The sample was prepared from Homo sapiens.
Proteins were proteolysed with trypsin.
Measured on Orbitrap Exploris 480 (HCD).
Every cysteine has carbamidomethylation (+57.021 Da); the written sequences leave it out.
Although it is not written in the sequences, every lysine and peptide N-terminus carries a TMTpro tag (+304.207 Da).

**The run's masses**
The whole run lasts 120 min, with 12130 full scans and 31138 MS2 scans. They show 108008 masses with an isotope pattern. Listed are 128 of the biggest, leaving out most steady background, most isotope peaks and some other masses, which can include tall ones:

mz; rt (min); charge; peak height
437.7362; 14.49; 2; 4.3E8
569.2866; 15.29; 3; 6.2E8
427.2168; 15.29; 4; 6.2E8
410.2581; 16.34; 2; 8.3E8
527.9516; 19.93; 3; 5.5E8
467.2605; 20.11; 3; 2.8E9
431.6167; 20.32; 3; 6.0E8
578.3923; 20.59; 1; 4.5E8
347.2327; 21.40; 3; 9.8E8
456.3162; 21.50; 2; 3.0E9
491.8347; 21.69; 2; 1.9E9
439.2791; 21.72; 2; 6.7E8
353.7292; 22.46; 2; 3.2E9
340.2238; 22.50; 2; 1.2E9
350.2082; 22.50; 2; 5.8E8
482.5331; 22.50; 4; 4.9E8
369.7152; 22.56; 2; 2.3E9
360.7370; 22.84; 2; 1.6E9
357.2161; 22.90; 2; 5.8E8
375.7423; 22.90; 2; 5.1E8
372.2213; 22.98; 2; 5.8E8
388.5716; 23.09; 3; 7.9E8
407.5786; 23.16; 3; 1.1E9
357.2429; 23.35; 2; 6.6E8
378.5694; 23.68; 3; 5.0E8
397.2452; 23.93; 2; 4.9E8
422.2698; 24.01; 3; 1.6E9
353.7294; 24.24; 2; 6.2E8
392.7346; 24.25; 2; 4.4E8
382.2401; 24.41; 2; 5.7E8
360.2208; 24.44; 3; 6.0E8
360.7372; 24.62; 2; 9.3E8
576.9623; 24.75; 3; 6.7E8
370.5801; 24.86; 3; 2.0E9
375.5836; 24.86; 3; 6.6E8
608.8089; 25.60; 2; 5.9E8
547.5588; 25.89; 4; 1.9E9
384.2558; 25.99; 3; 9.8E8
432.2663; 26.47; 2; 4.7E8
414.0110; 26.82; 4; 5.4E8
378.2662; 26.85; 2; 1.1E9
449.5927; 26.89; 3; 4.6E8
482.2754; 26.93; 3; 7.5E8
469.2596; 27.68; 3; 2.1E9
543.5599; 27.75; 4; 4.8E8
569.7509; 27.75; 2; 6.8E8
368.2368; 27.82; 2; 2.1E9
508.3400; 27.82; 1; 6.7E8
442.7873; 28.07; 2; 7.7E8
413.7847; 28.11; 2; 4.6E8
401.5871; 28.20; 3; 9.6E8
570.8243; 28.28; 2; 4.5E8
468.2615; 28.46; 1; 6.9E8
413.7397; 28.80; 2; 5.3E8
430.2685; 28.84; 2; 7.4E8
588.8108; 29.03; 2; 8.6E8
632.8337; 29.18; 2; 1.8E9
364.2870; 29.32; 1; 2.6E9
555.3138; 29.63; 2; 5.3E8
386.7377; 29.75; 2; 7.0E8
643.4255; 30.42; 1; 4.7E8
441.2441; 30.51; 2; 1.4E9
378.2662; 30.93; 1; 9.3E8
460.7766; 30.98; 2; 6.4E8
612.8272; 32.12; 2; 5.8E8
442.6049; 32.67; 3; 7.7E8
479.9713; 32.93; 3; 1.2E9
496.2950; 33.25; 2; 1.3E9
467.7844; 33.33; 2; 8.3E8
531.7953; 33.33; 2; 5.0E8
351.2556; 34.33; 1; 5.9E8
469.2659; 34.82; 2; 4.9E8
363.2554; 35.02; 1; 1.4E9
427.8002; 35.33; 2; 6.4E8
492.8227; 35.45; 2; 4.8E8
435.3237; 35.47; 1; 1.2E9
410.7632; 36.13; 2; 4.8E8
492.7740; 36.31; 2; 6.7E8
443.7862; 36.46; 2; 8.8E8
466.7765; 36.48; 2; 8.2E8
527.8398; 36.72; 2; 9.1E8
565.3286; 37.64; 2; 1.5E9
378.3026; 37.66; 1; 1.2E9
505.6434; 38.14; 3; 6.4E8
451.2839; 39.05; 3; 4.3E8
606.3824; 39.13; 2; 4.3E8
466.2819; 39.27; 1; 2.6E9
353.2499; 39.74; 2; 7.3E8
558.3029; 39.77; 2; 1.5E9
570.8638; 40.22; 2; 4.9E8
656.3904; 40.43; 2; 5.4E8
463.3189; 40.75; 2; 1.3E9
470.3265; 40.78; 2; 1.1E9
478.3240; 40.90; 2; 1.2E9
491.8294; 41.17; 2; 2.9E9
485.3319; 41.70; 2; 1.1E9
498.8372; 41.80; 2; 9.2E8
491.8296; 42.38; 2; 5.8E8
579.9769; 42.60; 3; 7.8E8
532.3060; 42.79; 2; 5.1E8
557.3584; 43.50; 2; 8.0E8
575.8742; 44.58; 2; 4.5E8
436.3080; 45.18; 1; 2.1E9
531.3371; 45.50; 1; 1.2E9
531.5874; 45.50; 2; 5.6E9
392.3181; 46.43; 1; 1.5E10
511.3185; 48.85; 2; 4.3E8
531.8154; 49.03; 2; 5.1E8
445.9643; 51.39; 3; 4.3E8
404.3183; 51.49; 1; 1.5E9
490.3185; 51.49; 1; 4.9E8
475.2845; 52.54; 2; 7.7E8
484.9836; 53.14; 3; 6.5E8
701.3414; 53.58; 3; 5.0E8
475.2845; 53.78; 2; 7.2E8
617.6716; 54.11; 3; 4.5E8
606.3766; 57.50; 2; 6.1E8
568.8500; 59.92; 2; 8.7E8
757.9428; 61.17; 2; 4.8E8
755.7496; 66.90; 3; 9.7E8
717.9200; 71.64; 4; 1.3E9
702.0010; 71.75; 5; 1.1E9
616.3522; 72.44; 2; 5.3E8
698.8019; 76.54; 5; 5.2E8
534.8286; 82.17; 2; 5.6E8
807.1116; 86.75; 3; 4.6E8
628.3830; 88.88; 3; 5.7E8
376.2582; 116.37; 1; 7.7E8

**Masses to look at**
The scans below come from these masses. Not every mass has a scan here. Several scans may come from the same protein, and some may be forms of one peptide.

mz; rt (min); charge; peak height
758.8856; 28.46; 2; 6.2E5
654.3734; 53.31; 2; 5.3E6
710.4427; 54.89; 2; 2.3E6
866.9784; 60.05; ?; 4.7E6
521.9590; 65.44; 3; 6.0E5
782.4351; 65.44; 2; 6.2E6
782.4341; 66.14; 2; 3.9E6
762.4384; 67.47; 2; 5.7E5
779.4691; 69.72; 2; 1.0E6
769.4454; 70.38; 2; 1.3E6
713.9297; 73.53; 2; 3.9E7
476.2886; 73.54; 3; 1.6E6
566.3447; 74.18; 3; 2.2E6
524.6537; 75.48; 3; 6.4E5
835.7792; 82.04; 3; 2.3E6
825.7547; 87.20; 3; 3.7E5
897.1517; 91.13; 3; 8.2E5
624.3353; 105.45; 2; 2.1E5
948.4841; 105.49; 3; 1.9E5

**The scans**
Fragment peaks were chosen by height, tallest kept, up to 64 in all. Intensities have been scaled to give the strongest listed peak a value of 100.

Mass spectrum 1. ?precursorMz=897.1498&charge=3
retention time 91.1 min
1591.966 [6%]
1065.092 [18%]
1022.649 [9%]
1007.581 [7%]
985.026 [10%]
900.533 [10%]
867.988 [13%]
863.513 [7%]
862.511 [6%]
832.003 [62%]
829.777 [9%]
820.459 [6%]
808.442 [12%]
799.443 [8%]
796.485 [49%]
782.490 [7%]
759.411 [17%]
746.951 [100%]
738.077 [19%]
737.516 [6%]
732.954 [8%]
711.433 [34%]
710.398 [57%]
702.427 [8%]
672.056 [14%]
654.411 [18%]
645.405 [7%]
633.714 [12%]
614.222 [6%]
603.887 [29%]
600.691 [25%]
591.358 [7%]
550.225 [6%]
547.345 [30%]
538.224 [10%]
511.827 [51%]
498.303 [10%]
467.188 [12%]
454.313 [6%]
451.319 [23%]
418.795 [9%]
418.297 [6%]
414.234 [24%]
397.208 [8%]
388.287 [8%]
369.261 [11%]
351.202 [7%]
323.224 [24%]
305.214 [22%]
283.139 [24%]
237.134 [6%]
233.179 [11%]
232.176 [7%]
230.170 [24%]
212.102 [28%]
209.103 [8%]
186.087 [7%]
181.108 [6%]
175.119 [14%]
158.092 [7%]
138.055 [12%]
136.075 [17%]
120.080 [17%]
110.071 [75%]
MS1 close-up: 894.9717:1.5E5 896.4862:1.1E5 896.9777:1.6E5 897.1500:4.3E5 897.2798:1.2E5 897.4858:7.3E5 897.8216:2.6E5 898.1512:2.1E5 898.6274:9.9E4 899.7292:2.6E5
Candidate: KVADALTNAVAHVDDM[Oxidation]PNAL [near certain]
Labelled peaks: 746.951: b_9^2+, 110.071: immonium H, 832.003: b_11^2+, 511.827: b_4^2+, 796.485: b_10^2+, 711.433: b_8^2+, 547.345: b_5^2+, 603.887: b_6^2+, 212.102: int PN, 414.234: y_4, 283.139: int PNA, 305.214: tag ion, 654.411: b_7^2+, 1065.092: b_15^2+, 467.188: int HVDD, 369.261: b_1^2+, 900.533: b_12^2+, 418.795: b_2^2+, 1022.649: b_4, 209.103: int AH, 702.427: b_8-H2O^2+, 397.208: y_4-NH3, 645.405: b_7-H2O^2+, 186.087: int NA, 158.092: int NA-CO, 1007.581: b_14^2+, 181.108: int AH-CO, 737.516: b_1, 454.313: b_3^2+, 237.134: int HV, 1591.966: b_10

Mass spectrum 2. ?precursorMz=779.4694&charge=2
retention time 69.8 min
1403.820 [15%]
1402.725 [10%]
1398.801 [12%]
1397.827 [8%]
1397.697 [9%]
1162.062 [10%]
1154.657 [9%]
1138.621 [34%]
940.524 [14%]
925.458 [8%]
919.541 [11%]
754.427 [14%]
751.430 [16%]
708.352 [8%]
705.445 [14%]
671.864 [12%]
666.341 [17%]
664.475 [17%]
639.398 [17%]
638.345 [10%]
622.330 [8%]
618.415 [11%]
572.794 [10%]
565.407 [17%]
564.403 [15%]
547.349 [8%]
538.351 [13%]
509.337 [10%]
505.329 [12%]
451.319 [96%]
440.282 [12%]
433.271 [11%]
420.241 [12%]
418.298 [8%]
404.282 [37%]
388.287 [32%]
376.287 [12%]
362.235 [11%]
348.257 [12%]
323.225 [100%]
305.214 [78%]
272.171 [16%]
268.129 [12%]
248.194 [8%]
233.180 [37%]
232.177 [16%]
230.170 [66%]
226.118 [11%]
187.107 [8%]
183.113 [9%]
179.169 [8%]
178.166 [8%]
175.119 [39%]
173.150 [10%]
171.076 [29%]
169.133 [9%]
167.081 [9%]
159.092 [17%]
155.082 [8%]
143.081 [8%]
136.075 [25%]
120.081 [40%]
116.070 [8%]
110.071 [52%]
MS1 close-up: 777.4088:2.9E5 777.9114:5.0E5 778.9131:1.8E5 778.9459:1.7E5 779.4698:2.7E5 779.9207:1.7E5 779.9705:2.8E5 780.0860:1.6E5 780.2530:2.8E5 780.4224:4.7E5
Candidate: VTISVDTSK [near certain]
Labelled peaks: 451.319: y_1, 305.214: tag ion, 404.282: b_1, 639.398: y_3, 940.524: y_6, 705.445: b_4, 754.427: y_4, 538.351: y_2, 505.329: b_2, 376.287: a_1, 618.415: b_3, 919.541: b_6, 1154.657: y_8

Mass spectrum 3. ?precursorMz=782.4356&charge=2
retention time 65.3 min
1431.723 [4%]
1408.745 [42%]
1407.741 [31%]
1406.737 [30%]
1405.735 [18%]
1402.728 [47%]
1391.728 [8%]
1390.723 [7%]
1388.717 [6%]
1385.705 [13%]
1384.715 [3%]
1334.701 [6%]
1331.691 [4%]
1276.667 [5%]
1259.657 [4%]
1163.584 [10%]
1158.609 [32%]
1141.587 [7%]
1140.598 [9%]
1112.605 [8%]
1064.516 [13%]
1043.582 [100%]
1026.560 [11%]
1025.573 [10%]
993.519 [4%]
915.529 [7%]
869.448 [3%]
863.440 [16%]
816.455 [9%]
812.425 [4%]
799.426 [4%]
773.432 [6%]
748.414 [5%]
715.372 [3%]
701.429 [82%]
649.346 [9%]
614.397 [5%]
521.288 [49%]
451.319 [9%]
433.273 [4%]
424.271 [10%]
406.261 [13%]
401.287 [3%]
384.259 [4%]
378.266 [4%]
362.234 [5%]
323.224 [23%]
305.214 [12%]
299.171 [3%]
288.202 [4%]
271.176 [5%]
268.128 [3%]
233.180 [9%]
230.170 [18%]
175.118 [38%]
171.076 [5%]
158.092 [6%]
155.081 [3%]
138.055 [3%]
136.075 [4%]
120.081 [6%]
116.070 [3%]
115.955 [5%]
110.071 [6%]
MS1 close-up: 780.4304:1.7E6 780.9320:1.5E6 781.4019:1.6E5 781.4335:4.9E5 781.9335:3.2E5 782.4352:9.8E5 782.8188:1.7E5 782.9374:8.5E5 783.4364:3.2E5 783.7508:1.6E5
Candidate: TN[Deamidated]QVN[Deamidated]SGGVLLR [near certain]
Labelled peaks: 1043.582: y_10, 701.429: y_7, 521.288: b_2, 175.118: y_1, 1158.609: y_11, 863.440: b_5, 406.261: b_1, 1064.516: b_8, 305.214: tag ion, 1026.560: y_10-NH3, 1025.573: y_10-H2O, 1163.584: b_9, 649.346: b_3, 816.455: y_8, 1140.598: y_11-H2O, 915.529: y_9, 1141.587: y_11-NH3, 773.432: precursor-H2O^2+, 158.092: y_1-NH3, 748.414: b_4, 1276.667: b_10, 271.176: y_2-NH3, 614.397: y_6, 288.202: y_2, 384.259: y_3-NH3, 799.426: y_8-NH3, 378.266: a_1, 401.287: y_3

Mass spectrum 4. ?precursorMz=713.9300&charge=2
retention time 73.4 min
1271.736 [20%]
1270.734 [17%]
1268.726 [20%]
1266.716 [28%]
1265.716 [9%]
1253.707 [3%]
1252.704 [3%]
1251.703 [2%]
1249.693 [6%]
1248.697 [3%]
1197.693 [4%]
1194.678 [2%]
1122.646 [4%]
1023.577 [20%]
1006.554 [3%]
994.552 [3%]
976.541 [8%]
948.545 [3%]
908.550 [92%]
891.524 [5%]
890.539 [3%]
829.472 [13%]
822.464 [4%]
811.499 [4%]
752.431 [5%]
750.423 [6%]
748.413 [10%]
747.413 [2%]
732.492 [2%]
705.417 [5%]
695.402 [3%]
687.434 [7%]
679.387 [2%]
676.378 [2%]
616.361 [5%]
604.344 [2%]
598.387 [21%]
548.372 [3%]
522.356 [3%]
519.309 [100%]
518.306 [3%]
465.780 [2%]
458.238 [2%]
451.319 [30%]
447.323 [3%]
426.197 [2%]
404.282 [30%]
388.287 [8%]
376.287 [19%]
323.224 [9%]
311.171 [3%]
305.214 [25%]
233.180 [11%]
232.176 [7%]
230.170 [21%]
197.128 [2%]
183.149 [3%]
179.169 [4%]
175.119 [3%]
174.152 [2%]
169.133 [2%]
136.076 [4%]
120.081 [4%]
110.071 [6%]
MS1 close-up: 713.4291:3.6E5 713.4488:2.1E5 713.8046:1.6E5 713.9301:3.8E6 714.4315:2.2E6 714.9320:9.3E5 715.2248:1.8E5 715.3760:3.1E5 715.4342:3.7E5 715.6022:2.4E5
Candidate: VDPVNFK [very likely]
Labelled peaks: 519.309: b_2, 908.550: y_5, 404.282: b_1, 451.319: y_1, 305.214: tag ion, 598.387: y_2, 1023.577: y_6, 376.287: a_1, 829.472: b_5, 976.541: b_6, 705.417: precursor-NH3^2+, 616.361: b_3, 891.524: y_5-NH3, 120.081: immonium F, 811.499: y_4, 311.171: int PVN, 948.545: a_6, 695.402: y_3-NH3, 1006.554: y_6-NH3, 197.128: int PV, 169.133: int PV-CO, 458.238: int PVNF, 426.197: int DPVN

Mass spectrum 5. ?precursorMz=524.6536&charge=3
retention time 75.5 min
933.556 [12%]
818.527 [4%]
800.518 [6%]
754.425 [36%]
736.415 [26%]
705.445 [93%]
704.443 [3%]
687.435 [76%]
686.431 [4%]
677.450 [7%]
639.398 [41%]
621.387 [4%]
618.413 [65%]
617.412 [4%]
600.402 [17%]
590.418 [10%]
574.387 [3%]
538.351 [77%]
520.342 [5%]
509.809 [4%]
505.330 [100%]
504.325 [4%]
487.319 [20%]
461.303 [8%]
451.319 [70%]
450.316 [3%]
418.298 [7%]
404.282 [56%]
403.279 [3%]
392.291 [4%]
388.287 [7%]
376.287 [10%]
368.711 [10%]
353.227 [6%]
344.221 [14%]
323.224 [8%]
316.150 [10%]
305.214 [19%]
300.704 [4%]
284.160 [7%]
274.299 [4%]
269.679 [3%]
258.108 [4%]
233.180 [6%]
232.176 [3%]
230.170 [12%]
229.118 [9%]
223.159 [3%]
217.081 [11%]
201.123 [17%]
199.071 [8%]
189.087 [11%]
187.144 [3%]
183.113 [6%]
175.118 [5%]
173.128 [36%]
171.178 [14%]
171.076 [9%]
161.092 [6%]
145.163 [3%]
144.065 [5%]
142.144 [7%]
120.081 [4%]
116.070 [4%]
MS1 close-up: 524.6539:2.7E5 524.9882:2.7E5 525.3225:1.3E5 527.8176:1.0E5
Candidate: unidentified

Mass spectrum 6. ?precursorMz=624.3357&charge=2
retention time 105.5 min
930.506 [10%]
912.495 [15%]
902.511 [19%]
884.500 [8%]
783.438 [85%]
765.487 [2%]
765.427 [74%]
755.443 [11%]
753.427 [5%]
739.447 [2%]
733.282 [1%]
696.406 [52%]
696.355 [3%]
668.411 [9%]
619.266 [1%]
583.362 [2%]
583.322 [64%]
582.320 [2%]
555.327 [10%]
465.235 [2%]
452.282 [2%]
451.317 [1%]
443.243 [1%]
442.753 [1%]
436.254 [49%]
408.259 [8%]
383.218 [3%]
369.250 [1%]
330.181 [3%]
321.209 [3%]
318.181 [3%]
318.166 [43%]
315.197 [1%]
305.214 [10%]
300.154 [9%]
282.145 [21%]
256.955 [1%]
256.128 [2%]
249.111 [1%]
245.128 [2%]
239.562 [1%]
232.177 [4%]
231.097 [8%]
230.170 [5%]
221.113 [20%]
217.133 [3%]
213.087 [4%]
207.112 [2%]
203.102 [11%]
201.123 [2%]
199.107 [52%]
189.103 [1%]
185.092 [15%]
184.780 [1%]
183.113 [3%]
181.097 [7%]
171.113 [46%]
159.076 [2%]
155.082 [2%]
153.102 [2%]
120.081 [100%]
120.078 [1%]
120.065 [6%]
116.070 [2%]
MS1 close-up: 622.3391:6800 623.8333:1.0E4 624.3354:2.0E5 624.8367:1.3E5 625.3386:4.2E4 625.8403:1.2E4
Candidate: MFLSFPTT [near certain]
Labelled peaks: 120.081: immonium F, 783.438: b_4, 765.427: b_4-H2O, 583.322: b_2, 696.406: b_3, 199.107: int PT, 436.254: b_1, 171.113: int PT-CO, 318.166: y_3, 221.113: y_2, 902.511: a_5, 912.495: b_5-H2O, 203.102: y_2-H2O, 755.443: a_4, 930.506: b_5, 305.214: tag ion, 555.327: a_2, 668.411: a_3, 300.154: y_3-H2O, 408.259: a_1, 181.097: int PT-H2O, 120.065: y_1, 217.133: int FP-CO, 183.113: int LS-H2O, 201.123: int LS, 465.235: y_4, 245.128: int FP

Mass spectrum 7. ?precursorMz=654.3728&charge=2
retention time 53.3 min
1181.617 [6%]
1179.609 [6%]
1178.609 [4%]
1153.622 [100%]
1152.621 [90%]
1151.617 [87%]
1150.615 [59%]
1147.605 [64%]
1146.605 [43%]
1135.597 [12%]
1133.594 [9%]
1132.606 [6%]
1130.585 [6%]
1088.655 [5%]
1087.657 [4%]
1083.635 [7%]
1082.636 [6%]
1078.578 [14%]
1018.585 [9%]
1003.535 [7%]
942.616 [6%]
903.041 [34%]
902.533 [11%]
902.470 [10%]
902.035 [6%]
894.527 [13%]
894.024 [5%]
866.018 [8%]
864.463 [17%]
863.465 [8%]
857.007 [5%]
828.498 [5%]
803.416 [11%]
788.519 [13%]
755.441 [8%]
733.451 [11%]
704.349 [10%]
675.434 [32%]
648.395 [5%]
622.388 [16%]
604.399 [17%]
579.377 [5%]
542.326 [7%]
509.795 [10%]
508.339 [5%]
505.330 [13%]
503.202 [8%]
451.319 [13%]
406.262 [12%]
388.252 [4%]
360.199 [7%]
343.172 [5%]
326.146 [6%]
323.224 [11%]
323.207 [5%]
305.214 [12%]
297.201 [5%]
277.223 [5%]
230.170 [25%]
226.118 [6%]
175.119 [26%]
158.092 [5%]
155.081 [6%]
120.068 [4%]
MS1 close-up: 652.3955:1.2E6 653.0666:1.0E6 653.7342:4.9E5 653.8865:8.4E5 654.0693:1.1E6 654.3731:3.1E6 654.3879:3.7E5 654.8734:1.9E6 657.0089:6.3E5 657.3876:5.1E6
Candidate: TVVALCGQR [near certain]
Labelled peaks: 675.434: b_4, 175.119: y_1, 604.399: b_3, 505.330: b_2, 788.519: b_5, 406.262: b_1, 305.214: tag ion, 803.416: y_7, 704.349: y_6, 503.202: y_4-NH3, 360.199: y_3, 158.092: y_1-NH3, 343.172: y_3-NH3

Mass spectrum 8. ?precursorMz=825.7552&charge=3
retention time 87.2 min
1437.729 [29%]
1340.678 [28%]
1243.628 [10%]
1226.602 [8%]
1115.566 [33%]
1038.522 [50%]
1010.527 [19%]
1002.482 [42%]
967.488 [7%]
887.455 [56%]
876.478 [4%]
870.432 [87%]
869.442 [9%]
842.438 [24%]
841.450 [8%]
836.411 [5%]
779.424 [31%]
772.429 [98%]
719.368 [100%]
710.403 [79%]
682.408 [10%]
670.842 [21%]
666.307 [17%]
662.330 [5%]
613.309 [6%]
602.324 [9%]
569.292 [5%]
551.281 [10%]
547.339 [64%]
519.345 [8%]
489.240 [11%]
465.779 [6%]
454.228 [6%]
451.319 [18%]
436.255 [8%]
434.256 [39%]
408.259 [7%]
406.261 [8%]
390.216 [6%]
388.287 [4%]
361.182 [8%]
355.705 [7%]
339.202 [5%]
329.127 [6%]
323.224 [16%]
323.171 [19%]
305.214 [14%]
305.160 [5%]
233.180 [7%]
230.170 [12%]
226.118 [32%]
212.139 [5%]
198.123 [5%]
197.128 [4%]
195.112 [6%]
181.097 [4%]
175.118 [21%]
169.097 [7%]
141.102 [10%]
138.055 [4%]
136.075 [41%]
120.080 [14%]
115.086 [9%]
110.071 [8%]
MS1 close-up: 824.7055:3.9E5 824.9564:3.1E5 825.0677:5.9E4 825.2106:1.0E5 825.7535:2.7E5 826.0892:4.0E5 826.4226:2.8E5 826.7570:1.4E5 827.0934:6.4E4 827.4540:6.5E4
Candidate: EIYCPAPPQIDN[Deamidated]GIIQGER [near certain]
Labelled peaks: 719.368: y_13^2+, 772.429: y_7, 870.432: b_4, 710.403: b_3, 547.339: b_2, 887.455: y_8, 1038.522: b_6, 1002.482: y_9, 136.075: immonium Y, 434.256: b_1, 1115.566: y_10, 226.118: int PQ, 1437.729: y_13, 1340.678: y_12, 842.438: a_4, 175.118: y_1, 670.842: y_12^2+, 323.171: int PPQ, 1010.527: a_6, 666.307: int PPQIDN[Deamidated], 305.214: tag ion, 489.240: y_4, 551.281: int PPQID, 1243.628: y_11, 141.102: int PA-CO, 682.408: a_3, 602.324: y_5, 869.442: y_8-H2O, 361.182: y_3, 436.255: int PPQI, 1226.602: y_11-NH3, 406.261: a_1, 519.345: a_2, 967.488: b_5, 169.097: int PA, 329.127: int CPA, 613.309: y_11-H2O^2+, 195.112: int PP, 454.228: int PQID, 662.330: y_12-NH3^2+, 339.202: int PQI, 198.123: int PQ-CO, 181.097: y_3^2+

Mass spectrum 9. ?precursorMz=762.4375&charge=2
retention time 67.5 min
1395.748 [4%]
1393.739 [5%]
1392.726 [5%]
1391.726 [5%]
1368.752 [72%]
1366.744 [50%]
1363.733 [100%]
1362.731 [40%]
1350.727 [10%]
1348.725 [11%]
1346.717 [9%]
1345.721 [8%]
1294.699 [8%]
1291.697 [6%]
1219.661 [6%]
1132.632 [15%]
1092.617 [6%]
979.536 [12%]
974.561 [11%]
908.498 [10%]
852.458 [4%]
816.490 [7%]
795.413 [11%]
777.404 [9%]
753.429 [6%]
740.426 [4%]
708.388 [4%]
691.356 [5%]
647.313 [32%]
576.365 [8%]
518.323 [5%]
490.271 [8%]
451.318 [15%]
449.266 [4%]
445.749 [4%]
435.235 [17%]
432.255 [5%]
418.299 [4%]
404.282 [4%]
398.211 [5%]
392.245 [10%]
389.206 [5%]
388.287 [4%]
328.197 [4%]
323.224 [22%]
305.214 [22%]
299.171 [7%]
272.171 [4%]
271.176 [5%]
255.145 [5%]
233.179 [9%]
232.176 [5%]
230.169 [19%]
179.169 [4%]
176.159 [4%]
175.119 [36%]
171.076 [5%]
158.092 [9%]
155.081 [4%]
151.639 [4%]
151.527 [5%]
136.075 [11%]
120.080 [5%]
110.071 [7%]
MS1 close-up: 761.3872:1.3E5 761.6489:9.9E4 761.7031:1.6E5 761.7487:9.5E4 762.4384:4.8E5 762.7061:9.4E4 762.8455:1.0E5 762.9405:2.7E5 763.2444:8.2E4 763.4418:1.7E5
Candidate: SGTSASLAISGLR [near certain]
Labelled peaks: 175.119: y_1, 305.214: tag ion, 1132.632: y_12, 979.536: b_8, 795.413: b_6, 974.561: y_10, 908.498: b_7, 392.245: b_1, 777.404: b_6-H2O, 158.092: y_1-NH3, 816.490: y_8, 753.429: precursor-H2O^2+, 1092.617: b_9, 432.255: y_4, 271.176: y_2-NH3, 708.388: b_5, 449.266: b_2, 328.197: y_3-NH3

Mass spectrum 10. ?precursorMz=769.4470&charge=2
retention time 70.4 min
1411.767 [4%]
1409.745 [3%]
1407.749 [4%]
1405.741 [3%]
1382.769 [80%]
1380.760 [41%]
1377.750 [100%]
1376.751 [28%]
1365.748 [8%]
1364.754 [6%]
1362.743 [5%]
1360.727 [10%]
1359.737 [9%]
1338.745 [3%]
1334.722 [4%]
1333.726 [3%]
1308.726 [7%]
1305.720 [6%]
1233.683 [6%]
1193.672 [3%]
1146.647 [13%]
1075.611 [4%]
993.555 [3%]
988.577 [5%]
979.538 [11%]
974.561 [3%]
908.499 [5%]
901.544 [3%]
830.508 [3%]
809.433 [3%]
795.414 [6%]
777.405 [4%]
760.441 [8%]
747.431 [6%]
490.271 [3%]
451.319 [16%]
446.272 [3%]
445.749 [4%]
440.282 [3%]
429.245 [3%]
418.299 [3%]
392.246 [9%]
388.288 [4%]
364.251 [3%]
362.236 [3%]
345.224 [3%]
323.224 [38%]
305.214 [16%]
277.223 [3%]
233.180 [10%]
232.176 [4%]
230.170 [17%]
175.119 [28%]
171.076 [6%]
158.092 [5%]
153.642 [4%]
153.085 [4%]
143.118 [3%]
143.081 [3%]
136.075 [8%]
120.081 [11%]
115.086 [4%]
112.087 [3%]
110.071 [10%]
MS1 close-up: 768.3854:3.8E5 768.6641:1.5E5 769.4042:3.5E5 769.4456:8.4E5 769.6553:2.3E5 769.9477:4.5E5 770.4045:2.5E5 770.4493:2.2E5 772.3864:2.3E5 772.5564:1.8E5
Candidate: unassigned

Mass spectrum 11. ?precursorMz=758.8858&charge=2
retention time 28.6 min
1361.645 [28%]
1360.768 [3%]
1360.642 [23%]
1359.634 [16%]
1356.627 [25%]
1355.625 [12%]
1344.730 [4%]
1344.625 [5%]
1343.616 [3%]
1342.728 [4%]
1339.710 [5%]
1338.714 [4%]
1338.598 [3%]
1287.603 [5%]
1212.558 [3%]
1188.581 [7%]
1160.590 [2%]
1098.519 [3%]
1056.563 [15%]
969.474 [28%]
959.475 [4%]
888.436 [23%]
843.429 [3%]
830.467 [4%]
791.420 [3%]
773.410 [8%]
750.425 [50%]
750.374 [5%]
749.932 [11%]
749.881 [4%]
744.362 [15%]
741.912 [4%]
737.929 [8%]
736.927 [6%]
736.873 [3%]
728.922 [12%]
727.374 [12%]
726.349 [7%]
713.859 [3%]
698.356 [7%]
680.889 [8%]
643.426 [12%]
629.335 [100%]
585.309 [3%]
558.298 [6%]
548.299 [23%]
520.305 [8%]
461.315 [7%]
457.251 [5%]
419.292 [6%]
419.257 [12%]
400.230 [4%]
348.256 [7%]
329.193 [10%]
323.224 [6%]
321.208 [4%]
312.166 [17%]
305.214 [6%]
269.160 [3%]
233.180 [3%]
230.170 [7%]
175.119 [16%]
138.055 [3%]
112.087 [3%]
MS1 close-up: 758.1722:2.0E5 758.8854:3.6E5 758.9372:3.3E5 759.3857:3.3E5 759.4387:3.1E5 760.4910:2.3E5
Candidate: NEPQN[Deamidated]ATGAPGR [near certain]
Labelled peaks: 629.335: y_7, 969.474: y_10, 548.299: b_2, 888.436: b_5, 312.166: y_3-NH3, 175.119: y_1, 744.362: y_8, 419.257: b_1, 329.193: y_3, 520.305: a_2, 773.410: b_4, 1188.581: b_9, 726.349: y_8-H2O, 558.298: y_6, 305.214: tag ion, 457.251: y_5, 750.374: precursor-NH3^2+, 959.475: b_6, 749.881: precursor-H2O^2+, 400.230: y_4, 1098.519: y_11, 112.087: immonium R-NH3, 1160.590: a_9

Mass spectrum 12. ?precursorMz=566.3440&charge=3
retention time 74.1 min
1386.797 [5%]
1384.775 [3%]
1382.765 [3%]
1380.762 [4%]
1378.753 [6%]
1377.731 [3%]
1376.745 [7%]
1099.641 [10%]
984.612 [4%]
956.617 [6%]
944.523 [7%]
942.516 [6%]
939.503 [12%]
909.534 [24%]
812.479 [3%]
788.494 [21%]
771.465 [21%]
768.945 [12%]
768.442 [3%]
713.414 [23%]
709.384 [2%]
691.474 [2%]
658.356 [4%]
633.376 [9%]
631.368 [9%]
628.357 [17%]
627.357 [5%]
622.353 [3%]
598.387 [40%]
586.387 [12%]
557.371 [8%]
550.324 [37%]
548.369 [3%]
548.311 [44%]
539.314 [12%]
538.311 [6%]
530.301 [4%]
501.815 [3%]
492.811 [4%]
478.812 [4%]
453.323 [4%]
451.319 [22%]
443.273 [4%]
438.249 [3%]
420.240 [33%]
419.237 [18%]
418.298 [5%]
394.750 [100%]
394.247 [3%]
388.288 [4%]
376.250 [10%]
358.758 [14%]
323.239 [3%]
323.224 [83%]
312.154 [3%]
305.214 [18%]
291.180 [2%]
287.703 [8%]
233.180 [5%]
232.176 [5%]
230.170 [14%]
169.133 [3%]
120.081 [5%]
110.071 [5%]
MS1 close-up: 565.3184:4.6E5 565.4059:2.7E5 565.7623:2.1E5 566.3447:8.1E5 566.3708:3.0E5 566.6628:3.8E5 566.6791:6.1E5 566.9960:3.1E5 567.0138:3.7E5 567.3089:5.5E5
Relative to scan 4, the neutral mass is about 270.16 Da heavier. Shared peaks include that scan's y_1 and y_2. Shifted by that mass: scan 4's b_5 to 1099.641 (b_7 here).
Candidate: LRVDPVN[Deamidated]FK [near certain]
Labelled peaks: 394.750: b_4^2+, 598.387: y_2, 550.324: b_7^2+, 909.534: y_5, 713.414: y_3, 451.319: y_1, 788.494: b_4, 771.465: b_4-NH3, 305.214: tag ion, 1099.641: b_7, 631.368: y_8-H2O^2+, 557.371: b_2-NH3, 287.703: b_2^2+, 956.617: a_6, 418.298: b_1, 120.081: immonium F, 492.811: b_6^2+, 984.612: b_6, 443.273: b_5^2+, 812.479: y_4, 312.154: int VDP

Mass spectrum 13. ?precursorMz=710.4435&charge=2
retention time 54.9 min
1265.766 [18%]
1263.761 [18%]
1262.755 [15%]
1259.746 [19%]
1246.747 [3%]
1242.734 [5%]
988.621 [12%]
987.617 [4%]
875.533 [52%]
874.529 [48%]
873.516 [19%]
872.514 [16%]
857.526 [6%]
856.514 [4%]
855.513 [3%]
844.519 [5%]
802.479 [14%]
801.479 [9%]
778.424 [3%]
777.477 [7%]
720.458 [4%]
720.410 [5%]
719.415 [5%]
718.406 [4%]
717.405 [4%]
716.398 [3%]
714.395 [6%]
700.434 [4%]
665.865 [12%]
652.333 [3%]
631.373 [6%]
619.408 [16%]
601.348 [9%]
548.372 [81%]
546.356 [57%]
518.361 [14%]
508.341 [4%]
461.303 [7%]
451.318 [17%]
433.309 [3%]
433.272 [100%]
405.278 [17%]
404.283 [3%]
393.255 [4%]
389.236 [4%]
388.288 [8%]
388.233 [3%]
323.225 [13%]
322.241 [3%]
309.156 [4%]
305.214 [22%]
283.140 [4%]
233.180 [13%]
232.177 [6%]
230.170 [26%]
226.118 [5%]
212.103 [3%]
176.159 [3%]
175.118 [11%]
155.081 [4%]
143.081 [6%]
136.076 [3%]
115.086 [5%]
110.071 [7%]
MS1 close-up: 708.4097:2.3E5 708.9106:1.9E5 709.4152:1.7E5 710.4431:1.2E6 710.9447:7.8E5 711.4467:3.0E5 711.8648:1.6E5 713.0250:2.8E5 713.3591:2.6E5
Candidate: QLPGTAPK [near certain]
Labelled peaks: 433.272: b_1, 548.372: y_2, 546.356: b_2, 875.533: y_6 iso1, 874.529: y_6, 305.214: tag ion, 405.278: a_1, 451.318: y_1, 619.408: y_3, 872.514: b_6, 518.361: a_2, 801.479: b_5, 777.477: y_5, 844.519: a_6, 720.458: y_4, 856.514: y_6-H2O, 700.434: b_4, 987.617: y_7, 155.081: int PG, 433.309: y_1-H2O

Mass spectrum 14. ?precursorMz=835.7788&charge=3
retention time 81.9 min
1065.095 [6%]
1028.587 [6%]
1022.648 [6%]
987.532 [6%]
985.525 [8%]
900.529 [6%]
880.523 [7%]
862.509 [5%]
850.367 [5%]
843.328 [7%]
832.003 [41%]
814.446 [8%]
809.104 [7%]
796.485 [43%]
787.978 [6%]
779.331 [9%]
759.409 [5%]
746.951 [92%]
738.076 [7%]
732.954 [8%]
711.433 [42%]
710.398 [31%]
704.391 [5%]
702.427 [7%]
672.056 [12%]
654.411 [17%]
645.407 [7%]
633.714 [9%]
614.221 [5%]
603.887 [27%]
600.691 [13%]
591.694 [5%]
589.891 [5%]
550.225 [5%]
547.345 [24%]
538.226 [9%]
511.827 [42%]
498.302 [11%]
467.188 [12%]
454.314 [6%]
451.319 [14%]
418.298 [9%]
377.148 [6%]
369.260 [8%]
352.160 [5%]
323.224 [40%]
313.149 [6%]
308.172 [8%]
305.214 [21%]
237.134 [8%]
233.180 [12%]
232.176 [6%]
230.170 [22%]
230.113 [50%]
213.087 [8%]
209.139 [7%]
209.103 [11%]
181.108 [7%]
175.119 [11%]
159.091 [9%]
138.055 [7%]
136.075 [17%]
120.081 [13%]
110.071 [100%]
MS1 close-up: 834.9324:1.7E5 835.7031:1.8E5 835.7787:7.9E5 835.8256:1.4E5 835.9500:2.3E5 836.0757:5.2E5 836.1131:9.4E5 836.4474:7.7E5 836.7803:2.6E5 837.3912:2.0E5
Against scan 1, this peptide measures about 184.11 Da lighter. The peaks in common include that scan's b_6^2+, b_7^2+, b_8^2+, b_9^2+, b_10^2+, b_11^2+, b_12^2+ and b_15^2+.
Candidate: KVADALTNAVAHVDDM[Oxidation]PN [near certain]
Labelled peaks: 110.071: immonium H, 746.951: b_9^2+, 230.113: y_2, 796.485: b_10^2+, 511.827: b_4^2+, 711.433: b_8^2+, 832.003: b_11^2+, 603.887: b_6^2+, 547.345: b_5^2+, 305.214: tag ion, 654.411: b_7^2+, 467.188: int HVDD, 209.103: int AH, 779.331: y_7-CH4SO, 814.446: precursor-CH4SO^3+, 237.134: int HV, 369.260: b_1^2+, 213.087: y_2-NH3, 308.172: int VAH, 181.108: int AH-CO, 702.427: b_8-H2O^2+, 209.139: int HV-CO, 843.328: y_7, 645.407: b_7-H2O^2+, 454.314: b_3^2+, 900.529: b_12^2+, 1022.648: b_4, 313.149: y_3-CH4SO, 1065.095: b_15^2+, 377.148: y_3, 787.978: b_10-NH3^2+, 850.367: y_8-CH4SO, 352.160: int HVD

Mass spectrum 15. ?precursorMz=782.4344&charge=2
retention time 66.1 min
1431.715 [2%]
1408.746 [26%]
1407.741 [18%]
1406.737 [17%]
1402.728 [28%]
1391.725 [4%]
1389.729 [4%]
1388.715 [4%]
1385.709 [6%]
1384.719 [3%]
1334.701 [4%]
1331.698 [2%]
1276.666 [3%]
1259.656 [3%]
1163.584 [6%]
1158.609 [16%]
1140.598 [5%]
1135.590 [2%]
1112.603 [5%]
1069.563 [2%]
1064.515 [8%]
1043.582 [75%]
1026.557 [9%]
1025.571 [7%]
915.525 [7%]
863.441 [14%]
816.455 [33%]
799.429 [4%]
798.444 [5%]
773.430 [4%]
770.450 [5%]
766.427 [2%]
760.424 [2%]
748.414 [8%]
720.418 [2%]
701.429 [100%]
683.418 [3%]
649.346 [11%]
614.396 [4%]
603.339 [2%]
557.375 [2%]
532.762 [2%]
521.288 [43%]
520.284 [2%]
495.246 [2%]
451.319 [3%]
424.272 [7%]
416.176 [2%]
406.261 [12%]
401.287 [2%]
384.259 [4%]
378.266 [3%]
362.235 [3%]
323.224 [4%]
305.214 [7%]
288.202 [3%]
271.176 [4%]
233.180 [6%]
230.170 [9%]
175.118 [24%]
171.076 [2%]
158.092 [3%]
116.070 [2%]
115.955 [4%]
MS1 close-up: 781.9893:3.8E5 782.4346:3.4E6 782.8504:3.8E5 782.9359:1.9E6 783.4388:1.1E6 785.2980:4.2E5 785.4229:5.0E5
The same precursor as scan 3. Shared peaks include scan 3's y_2, y_3, y_6, y_7, y_8, y_9, y_10 and y_11.
Candidate: TN[Deamidated]QVN[Deamidated]SGGVLLR [near certain]
Labelled peaks: 701.429: y_7, 1043.582: y_10, 521.288: b_2, 816.455: y_8, 175.118: y_1, 1158.609: y_11, 863.441: b_5, 406.261: b_1, 649.346: b_3, 1026.557: y_10-NH3, 1064.515: b_8, 748.414: b_4, 1025.571: y_10-H2O, 915.525: y_9, 305.214: tag ion, 1163.584: b_9, 798.444: y_8-H2O, 1140.598: y_11-H2O, 773.430: precursor-H2O^2+, 271.176: y_2-NH3, 614.396: y_6, 384.259: y_3-NH3, 799.429: y_8-NH3, 288.202: y_2, 158.092: y_1-NH3, 683.418: y_7-H2O, 378.266: a_1, 1276.666: b_10, 720.418: a_4, 401.287: y_3, 1135.590: a_9, 557.375: y_5

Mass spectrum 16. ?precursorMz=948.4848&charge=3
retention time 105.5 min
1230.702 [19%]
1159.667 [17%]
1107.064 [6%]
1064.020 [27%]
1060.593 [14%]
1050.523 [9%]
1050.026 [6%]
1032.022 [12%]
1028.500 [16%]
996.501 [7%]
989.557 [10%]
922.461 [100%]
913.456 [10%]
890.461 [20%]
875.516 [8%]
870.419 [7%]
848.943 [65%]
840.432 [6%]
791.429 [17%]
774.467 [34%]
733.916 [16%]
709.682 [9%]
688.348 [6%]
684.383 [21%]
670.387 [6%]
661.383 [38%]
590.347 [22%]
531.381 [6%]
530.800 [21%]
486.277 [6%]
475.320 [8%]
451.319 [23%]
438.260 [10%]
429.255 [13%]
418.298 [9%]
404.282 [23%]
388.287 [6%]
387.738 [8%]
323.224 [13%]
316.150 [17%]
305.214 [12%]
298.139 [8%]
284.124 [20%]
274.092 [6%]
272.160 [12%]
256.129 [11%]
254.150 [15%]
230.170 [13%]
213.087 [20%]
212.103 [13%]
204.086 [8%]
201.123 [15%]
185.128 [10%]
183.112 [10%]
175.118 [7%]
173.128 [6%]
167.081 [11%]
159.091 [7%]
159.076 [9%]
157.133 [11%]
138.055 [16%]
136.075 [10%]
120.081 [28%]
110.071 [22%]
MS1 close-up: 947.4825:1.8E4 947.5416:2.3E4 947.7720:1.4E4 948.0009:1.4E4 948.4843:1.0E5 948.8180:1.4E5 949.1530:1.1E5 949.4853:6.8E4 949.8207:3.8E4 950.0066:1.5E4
Candidate: VADALTNAVAHVDDM[Oxidation]PNALSALSDL [very likely]
Labelled peaks: 922.461: b_15^2+, 848.943: b_14^2+, 661.383: b_4, 774.467: b_5, 404.282: b_1, 590.347: b_3, 110.071: immonium H, 684.383: b_11^2+, 1230.702: b_10, 791.429: b_13^2+, 316.150: y_3-H2O, 1159.667: b_9, 733.916: b_12^2+, 254.150: int ALS-H2O, 201.123: int LS, 1060.593: b_8, 212.103: int PN, 272.160: int ALS, 305.214: tag ion, 157.133: int AL-CO, 183.112: int LS-H2O, 989.557: b_7, 913.456: b_15-H2O^2+, 185.128: int AL, 159.076: int SA, 475.320: b_2, 875.516: b_6, 840.432: b_14-NH3^2+, 173.128: int LS-CO

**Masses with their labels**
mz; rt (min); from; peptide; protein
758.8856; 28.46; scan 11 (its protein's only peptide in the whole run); NEPQN[Deamidated]ATGAPGR; RAB5C (rests on one peptide)
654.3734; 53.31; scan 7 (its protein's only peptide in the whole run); TVVALCGQR; CD151 (rests on one peptide)
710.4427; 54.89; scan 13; QLPGTAPK; IGLV1-47 (or a close relative)
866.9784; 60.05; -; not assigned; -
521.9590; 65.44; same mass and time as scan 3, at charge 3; TN[Deamidated]QVN[Deamidated]SGGVLLR; C1QC
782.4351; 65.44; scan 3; TN[Deamidated]QVN[Deamidated]SGGVLLR; C1QC
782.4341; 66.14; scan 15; TN[Deamidated]QVN[Deamidated]SGGVLLR; C1QC
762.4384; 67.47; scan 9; SGTSASLAISGLR; IGLV1-47
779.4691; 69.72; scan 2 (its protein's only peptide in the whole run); VTISVDTSK; IGHV4-31 (or a close relative) (rests on one peptide)
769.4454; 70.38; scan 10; not assigned; -
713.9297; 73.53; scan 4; VDPVNFK; HBA1 (or a close relative)
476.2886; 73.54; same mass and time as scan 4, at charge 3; VDPVNFK; HBA1 (or a close relative)
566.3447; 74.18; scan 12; LRVDPVN[Deamidated]FK; HBA1 (or a close relative)
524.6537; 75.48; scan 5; not assigned; -
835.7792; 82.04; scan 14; KVADALTNAVAHVDDM[Oxidation]PN; HBA1 (or a close relative)
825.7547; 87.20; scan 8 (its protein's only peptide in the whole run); EIYCPAPPQIDN[Deamidated]GIIQGER; CD55 (rests on one peptide)
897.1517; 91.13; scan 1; KVADALTNAVAHVDDM[Oxidation]PNAL; HBA1 (or a close relative)
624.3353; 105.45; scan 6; MFLSFPTT; HBA1 (or a close relative)
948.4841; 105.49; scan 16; VADALTNAVAHVDDM[Oxidation]PNALSALSDL; HBA1 (or a close relative)

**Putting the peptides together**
- Scans 1, 4, 6, 12, 14 and 16: 6 peptides of Hemoglobin subunit alpha (HBA1, P69905). These scans cover residues 33-40, 62-87 and 92-100 of its 142 residues. 2 of the peptides could also come from a close relative.
- Scans 9 and 13: 2 peptides of Immunoglobulin lambda variable 1-47 (IGLV1-47, P01700). These scans cover residues 58-65 and 87-99 of its 117 residues. 1 of the peptides could also come from a close relative.